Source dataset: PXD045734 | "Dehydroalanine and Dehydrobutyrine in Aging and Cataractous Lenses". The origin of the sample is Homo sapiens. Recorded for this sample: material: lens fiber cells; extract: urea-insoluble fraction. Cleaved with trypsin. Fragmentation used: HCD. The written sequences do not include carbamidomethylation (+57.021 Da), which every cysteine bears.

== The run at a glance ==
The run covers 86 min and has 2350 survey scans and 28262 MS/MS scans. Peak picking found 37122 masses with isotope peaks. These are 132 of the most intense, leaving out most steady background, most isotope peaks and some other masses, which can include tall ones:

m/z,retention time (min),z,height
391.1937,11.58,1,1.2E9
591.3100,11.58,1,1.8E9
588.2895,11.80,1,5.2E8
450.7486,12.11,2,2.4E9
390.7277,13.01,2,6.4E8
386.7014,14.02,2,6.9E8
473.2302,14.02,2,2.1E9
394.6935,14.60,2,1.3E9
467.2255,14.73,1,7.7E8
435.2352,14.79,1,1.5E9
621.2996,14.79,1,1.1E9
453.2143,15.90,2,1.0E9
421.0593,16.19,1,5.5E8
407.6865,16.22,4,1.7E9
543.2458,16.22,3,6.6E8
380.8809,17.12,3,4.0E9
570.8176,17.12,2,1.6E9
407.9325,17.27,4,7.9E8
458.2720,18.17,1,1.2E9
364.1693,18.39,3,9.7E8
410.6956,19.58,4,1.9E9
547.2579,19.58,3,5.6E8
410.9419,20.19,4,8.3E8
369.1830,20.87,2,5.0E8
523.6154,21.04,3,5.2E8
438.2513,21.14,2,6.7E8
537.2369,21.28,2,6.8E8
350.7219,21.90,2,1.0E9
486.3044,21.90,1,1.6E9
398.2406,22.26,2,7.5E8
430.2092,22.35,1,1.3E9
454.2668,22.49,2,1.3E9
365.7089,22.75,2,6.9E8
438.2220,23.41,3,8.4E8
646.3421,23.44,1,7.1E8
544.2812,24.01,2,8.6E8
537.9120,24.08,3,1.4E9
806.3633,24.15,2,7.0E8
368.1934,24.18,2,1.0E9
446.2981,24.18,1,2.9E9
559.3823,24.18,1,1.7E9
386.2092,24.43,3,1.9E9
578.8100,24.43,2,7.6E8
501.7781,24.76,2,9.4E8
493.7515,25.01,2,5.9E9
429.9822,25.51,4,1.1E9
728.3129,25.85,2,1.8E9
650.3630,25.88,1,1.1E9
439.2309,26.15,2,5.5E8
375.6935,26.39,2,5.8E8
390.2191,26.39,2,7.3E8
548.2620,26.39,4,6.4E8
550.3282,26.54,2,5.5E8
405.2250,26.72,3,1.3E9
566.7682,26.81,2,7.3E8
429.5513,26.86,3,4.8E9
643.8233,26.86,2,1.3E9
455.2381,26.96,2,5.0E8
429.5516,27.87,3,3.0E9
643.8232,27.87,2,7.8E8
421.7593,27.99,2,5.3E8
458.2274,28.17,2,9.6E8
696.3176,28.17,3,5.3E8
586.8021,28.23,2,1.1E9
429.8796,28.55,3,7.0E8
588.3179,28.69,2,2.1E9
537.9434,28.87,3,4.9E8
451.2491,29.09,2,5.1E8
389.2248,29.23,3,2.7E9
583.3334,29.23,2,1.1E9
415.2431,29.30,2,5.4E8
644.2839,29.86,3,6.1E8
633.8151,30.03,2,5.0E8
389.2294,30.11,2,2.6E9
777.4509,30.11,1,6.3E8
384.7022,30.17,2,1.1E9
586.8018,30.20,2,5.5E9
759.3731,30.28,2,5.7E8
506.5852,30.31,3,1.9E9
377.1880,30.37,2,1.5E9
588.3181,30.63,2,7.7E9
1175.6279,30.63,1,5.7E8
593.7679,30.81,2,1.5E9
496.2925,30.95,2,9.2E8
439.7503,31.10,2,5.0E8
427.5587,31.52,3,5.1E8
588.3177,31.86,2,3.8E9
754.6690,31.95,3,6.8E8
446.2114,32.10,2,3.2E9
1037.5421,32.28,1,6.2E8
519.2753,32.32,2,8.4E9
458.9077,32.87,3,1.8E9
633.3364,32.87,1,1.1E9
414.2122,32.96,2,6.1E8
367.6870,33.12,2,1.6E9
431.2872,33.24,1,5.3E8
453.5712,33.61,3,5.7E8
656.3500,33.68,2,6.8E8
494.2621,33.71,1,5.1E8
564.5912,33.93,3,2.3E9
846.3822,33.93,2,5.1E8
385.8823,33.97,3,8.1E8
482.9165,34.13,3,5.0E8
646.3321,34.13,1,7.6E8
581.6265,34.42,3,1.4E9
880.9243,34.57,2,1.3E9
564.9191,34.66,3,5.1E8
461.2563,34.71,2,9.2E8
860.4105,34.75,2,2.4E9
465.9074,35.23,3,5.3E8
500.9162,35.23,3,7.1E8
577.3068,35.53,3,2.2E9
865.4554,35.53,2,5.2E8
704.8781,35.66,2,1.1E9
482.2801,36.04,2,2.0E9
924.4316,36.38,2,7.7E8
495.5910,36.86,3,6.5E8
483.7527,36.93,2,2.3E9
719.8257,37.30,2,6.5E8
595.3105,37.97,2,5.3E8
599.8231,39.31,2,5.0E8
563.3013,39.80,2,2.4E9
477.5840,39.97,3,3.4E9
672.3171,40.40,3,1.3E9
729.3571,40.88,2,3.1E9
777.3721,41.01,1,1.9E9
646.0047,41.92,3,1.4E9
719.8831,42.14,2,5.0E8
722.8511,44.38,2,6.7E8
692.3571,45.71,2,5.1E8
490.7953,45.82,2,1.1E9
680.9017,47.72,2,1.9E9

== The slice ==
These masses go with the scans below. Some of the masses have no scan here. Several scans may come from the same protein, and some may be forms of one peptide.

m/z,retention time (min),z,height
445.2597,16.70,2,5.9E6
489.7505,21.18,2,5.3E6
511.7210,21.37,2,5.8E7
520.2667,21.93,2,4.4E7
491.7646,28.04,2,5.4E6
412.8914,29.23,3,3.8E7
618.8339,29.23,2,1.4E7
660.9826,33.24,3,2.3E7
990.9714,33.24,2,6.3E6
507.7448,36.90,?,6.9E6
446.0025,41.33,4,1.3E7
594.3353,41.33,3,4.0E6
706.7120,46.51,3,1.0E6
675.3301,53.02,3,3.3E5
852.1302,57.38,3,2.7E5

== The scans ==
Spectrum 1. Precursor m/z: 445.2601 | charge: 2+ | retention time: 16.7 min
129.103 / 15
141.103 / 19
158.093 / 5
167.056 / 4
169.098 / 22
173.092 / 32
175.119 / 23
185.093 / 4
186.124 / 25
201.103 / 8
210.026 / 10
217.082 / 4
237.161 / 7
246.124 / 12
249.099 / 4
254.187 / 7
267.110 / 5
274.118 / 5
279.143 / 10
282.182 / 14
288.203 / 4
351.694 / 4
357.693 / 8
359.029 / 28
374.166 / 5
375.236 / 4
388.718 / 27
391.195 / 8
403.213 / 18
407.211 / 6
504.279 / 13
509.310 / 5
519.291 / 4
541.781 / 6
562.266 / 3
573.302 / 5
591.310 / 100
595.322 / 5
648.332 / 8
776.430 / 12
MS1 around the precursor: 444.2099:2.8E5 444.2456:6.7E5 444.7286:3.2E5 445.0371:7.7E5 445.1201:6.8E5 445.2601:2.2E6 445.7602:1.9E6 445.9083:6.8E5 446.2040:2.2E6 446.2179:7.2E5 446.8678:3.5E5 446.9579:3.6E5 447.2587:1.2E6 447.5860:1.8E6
Fragment ions: 175.12 y(1), 375.24 y(3), 504.28 y(4), 591.31 y(5), 648.33 y(6), 158.09 y(1)-NH3, 573.30 y(5)-H2O, 282.18 b(3)-NH3
Leading candidate: KIGSEISR, 0.98

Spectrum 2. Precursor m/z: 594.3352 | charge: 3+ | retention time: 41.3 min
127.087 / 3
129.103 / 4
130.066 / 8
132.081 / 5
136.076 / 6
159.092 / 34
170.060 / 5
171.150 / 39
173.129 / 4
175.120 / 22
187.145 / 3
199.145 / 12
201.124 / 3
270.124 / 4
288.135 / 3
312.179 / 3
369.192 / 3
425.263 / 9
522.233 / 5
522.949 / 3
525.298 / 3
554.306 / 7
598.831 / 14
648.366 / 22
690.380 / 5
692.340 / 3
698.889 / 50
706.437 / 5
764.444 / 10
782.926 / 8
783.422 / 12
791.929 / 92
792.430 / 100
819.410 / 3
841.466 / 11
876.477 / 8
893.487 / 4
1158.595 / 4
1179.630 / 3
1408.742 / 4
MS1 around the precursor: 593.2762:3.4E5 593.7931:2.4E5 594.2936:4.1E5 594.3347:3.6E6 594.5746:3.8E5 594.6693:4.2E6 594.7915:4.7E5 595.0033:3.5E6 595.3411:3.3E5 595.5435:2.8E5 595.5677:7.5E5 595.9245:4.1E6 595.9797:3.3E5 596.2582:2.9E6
Fragment ions: 175.12 y(1), 312.18 y(2), 425.26 y(3), 554.31 y(4), 764.44 y(6), 893.49 y(7), 525.30 y(8)^2, 598.83 y(9)^2, 648.37 y(10)^2, 698.89 y(11)^2, 791.93 y(12)^2, 841.47 y(13)^2, 199.15 b(2), 1179.63 y(9)-NH3, 690.38 y(11)-NH3^2, 782.93 y(12)-H2O^2, 783.42 y(12)-NH3^2, 171.15 a(2), 173.13 internal-TV-CO, 201.12 internal-TV, 270.12 internal-WT-H2O, 288.14 internal-WT, 159.09 immonium W, 792.43 y(12)^2 iso1
Leading candidate: VVWTVFREPIQ[+0.9840]LHR, 0.99

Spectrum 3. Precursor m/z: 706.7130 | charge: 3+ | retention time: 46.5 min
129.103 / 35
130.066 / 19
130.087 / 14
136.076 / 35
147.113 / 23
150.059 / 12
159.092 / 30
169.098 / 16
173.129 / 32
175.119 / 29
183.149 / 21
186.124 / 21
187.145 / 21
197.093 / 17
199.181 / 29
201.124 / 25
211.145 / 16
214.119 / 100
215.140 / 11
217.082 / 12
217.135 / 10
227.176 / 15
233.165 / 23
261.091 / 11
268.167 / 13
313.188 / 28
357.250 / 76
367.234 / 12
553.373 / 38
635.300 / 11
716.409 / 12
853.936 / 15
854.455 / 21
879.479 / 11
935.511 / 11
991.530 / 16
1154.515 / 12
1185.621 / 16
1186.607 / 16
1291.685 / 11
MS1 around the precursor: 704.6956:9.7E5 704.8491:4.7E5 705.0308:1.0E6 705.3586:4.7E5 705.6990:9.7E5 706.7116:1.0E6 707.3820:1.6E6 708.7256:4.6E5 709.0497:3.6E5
Fragment ions: 147.11 y(1), 357.25 y(3), 553.37 y(5), 991.53 y(8), 853.94 y(15)^2, 214.12 b(2), 313.19 b(3), 129.10 y(1)-H2O, 130.09 y(1)-NH3, 197.09 b(2)-NH3, 186.12 a(2), 183.15 internal-PL-CO, 187.15 internal-TL-CO, 211.15 internal-PL, 215.14 internal-TL, 159.09 immonium W
Leading candidate: VNVVN[+0.9840]STLAEVHWDPVPLK, 0.85

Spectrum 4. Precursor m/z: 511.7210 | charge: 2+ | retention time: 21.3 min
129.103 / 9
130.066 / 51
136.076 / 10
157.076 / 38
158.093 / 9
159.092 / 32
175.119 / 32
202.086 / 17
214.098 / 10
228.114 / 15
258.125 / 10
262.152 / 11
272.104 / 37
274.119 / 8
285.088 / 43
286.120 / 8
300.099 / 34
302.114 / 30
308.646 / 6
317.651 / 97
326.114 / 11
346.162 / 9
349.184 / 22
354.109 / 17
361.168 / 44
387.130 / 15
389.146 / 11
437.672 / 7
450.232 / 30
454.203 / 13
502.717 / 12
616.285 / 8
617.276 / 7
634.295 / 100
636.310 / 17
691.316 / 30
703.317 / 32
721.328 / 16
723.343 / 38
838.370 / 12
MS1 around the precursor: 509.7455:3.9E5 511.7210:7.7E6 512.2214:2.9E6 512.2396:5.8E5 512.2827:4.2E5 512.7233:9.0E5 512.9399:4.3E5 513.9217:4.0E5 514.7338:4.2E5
Fragment ions: no assignments
Leading candidate: no confident match

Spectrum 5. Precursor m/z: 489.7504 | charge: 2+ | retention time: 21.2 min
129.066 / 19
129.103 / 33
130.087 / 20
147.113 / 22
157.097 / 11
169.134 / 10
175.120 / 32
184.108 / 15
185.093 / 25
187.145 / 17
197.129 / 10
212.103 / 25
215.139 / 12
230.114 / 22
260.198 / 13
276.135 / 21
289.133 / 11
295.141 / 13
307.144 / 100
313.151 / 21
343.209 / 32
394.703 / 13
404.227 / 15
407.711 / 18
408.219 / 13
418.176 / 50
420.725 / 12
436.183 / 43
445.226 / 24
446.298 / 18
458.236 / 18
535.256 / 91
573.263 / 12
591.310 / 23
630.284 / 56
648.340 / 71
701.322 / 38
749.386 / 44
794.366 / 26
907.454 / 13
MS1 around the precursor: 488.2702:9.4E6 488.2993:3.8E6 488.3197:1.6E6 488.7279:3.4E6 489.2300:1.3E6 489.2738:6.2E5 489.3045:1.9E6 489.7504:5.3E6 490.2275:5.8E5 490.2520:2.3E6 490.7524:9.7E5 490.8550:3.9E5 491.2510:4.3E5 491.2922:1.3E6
Fragment ions: 147.11 y(1), 307.14 y(2), 436.18 y(3), 535.26 y(4), 648.34 y(5), 749.39 y(6), 907.45 y(8), 129.07 b(2), 230.11 b(3), 129.10 y(1)-H2O, 130.09 y(1)-NH3, 289.13 y(2)-H2O, 418.18 y(3)-H2O, 445.23 y(8)-H2O^2, 212.10 b(3)-H2O, 313.15 b(4)-H2O, 187.15 internal-TL-CO, 197.13 internal-TL-H2O, 215.14 internal-TL
Leading candidate: AGTTLVECK, 0.99

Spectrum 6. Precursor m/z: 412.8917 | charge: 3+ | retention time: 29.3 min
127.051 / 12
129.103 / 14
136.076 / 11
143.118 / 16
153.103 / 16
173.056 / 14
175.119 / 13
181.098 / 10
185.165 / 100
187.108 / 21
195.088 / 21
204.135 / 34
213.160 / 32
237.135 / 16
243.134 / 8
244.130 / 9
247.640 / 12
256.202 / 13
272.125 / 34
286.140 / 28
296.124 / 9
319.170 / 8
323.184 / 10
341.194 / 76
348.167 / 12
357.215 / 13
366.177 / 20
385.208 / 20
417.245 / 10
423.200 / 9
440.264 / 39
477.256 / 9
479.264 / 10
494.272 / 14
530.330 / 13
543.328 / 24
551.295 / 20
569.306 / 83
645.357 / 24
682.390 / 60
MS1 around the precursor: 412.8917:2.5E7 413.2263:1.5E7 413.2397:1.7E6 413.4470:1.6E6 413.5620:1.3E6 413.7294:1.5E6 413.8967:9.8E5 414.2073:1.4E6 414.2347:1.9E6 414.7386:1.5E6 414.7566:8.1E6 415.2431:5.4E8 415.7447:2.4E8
Fragment ions: 341.19 y(3), 440.26 y(4), 173.06 b(2), 286.14 b(3), 477.26 b(9)^2, 129.10 y(1)-H2O, 323.18 y(3)-H2O
Leading candidate: GN[+0.9840]LRAHFVGHK, 0.95

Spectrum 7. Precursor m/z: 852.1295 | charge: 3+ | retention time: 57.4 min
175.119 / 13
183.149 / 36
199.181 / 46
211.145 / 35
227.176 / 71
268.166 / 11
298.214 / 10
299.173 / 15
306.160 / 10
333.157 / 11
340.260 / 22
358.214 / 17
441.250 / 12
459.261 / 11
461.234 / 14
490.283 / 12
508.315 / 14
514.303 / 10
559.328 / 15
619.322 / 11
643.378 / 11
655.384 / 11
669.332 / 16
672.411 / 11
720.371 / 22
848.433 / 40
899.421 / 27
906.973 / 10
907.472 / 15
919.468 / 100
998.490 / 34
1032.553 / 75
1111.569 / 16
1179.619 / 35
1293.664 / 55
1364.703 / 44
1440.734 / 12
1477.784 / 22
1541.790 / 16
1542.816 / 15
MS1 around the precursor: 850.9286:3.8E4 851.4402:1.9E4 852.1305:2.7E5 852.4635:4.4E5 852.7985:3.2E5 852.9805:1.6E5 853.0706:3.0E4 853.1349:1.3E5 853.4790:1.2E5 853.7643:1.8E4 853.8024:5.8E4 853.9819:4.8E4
Fragment ions: 461.23 y(4), 669.33 y(6), 899.42 y(8), 998.49 y(9), 1111.57 y(10), 1440.73 y(13), 1541.79 y(14), 906.97 y(17)^2, 268.17 b(3), 907.47 y(17)^2 iso1
Leading candidate: VAPLFTLASITTDIIVTEHAN[+0.9840]QAK, 0.50; else VAPLFTLASITTDIIVTEHANQ[+0.9840]AK, 0.35
Positional isomers that this scan does not fully resolve.

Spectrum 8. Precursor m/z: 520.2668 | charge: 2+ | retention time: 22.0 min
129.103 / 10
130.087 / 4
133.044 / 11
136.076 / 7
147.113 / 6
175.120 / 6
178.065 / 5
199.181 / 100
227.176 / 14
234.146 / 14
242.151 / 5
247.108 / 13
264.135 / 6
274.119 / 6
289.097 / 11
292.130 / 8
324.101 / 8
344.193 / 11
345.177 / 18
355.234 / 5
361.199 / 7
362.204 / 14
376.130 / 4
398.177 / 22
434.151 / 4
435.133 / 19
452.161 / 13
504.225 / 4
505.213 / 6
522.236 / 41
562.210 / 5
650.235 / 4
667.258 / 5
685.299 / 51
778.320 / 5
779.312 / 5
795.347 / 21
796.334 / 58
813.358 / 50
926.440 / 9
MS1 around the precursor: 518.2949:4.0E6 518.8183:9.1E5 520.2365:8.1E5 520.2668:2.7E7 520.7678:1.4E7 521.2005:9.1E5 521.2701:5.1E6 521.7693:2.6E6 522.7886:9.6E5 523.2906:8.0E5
Fragment ions: 147.11 y(1), 234.15 y(2), 362.20 y(3), 522.24 y(4), 685.30 y(5), 813.36 y(6), 926.44 y(7), 227.18 b(2), 355.23 b(3), 129.10 y(1)-H2O, 130.09 y(1)-NH3, 344.19 y(3)-H2O, 345.18 y(3)-NH3, 504.23 y(4)-H2O, 505.21 y(4)-NH3, 795.35 y(6)-H2O, 796.33 y(6)-NH3, 398.18 y(6)-H2O^2, 199.18 a(2), 242.15 internal-IQ, 264.14 internal-QY-CO, 289.10 internal-CQ, 292.13 internal-QY, 324.10 internal-YC, 376.13 internal-CQS, 452.16 internal-QYC, 133.04 immonium C(cam), 136.08 immonium Y
Leading candidate: LIQYCQSK, 0.99

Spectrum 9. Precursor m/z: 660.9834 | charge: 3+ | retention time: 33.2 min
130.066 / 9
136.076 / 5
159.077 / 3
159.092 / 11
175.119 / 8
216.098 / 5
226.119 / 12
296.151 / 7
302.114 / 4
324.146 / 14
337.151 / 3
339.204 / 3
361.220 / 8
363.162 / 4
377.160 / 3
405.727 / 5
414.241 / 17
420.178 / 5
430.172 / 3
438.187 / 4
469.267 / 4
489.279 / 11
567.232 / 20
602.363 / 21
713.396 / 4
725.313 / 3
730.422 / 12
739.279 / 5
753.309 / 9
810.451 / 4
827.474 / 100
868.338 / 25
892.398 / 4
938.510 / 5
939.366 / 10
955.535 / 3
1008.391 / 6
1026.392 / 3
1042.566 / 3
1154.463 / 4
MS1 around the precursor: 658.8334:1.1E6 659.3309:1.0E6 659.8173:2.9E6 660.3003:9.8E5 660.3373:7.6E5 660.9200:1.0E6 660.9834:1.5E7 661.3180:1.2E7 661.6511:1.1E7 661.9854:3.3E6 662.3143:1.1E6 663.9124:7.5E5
Fragment ions: 175.12 y(1), 361.22 y(3), 489.28 y(4), 602.36 y(5), 730.42 y(6), 827.47 y(7), 414.24 y(7)^2, 955.54 y(8), 1042.57 y(9), 324.15 b(2), 438.19 b(3), 567.23 b(4), 753.31 b(5), 377.16 b(5)^2, 868.34 b(6), 1154.46 b(9), 713.40 y(6)-NH3, 810.45 y(7)-NH3, 405.73 y(7)-NH3^2, 938.51 y(8)-NH3, 469.27 y(8)-H2O^2, 420.18 b(3)-H2O, 1008.39 b(8)-H2O, 296.15 a(2), 725.31 a(5), 159.08 internal-AS, 216.10 internal-SQ, 226.12 internal-QP, 302.11 internal-WD, 339.20 internal-PQL, 430.17 internal-WNE, 159.09 immonium W
Leading candidate: HWNEWDASQPQLQSVR, 0.99

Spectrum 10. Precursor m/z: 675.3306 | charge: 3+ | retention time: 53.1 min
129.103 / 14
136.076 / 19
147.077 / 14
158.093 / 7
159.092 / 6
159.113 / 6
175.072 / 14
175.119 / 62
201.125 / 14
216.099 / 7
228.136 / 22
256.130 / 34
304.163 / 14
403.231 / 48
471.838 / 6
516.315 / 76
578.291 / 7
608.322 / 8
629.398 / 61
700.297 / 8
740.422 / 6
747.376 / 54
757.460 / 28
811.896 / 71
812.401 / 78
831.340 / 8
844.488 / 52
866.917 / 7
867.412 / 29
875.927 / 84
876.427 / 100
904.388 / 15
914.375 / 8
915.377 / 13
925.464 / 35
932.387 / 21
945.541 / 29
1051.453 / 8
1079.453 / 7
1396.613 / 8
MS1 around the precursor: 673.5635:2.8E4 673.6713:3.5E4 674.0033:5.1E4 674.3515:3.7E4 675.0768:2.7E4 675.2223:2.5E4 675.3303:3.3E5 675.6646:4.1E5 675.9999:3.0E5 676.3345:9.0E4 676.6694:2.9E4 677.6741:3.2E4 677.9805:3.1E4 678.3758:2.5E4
Fragment ions: 175.12 y(1), 304.16 y(2), 403.23 y(3), 516.32 y(4), 629.40 y(5), 757.46 y(6), 844.49 y(7), 945.54 y(8), 811.90 y(13)^2, 875.93 y(14)^2, 925.46 y(15)^2, 175.07 b(2), 700.30 b(6), 831.34 b(7), 932.39 b(8), 1079.45 b(9), 158.09 y(1)-NH3, 740.42 y(6)-NH3, 866.92 y(14)-H2O^2, 867.41 y(14)-NH3^2, 256.13 b(3)-H2O, 914.38 b(8)-H2O, 147.08 a(2), 904.39 a(8), 1051.45 a(9), 216.10 internal-SQ, 228.14 internal-VQ, 812.40 y(13)^2 iso1, 876.43 y(14)^2 iso1
Leading candidate: SSVQEFMTFTSQLIVER plus a sodium ion in place of a proton (+21.982 Da), site not determined, 0.90

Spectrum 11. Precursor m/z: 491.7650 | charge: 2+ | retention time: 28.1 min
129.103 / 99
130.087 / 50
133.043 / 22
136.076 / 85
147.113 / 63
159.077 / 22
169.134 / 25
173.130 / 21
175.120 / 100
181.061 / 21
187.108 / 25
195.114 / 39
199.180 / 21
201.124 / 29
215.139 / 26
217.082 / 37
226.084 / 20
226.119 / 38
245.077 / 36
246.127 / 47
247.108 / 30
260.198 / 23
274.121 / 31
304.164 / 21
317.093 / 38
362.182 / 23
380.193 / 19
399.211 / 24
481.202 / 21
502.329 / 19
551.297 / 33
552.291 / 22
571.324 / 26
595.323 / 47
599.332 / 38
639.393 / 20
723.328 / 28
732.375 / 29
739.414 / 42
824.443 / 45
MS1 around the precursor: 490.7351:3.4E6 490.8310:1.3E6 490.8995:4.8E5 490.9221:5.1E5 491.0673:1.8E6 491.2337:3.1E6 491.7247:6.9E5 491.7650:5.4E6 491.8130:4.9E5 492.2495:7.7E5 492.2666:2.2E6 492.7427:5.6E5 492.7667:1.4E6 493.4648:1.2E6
Fragment ions: 147.11 y(1), 260.20 y(2), 502.33 y(4), 639.39 y(5), 245.08 b(2), 481.20 b(4), 723.33 b(6), 129.10 y(1)-H2O, 130.09 y(1)-NH3, 217.08 a(2), 362.18 internal-HLE-H2O, 380.19 internal-HLE
Leading candidate: N[+0.9840]EVHLEIK, 0.98

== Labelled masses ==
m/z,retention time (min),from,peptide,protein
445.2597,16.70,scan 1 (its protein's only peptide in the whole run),KIGSEISR,IKZF1 (rests on one peptide)
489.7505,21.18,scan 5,AGTTLVECK,AMDHD1
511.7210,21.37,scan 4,unlabelled,-
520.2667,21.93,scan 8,LIQYCQSK,AKR1B1
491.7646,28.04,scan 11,N[+0.9840]EVHLEIK,NRCAM
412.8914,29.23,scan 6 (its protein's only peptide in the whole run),GN[+0.9840]LRAHFVGHK,SALL2 (rests on one peptide)
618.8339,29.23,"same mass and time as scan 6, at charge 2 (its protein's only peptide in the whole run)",GN[+0.9840]LRAHFVGHK,SALL2 (rests on one peptide)
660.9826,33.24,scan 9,HWNEWDASQPQLQSVR,CRYBB3
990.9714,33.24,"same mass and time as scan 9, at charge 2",HWNEWDASQPQLQSVR,CRYBB3
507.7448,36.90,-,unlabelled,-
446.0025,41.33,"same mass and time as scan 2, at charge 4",VVWTVFREPIQ[+0.9840]LHR,CA4
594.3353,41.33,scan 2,VVWTVFREPIQ[+0.9840]LHR,CA4
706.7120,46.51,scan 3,VNVVN[+0.9840]STLAEVHWDPVPLK,NRCAM
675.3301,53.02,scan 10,"SSVQEFMTFTSQLIVER, carrying a sodium ion in place of a proton (+21.982 Da) at an undetermined site",YKT6
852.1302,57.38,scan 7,VAPLFTLASITTDIIVTEHAN[+0.9840]QAK (site uncertain),CERK

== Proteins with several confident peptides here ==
- Scans 3 and 11: 2 peptides of Neuronal cell adhesion molecule (NRCAM, Q92823). These scans cover residues 536-543 and 854-872 of its 1304 residues.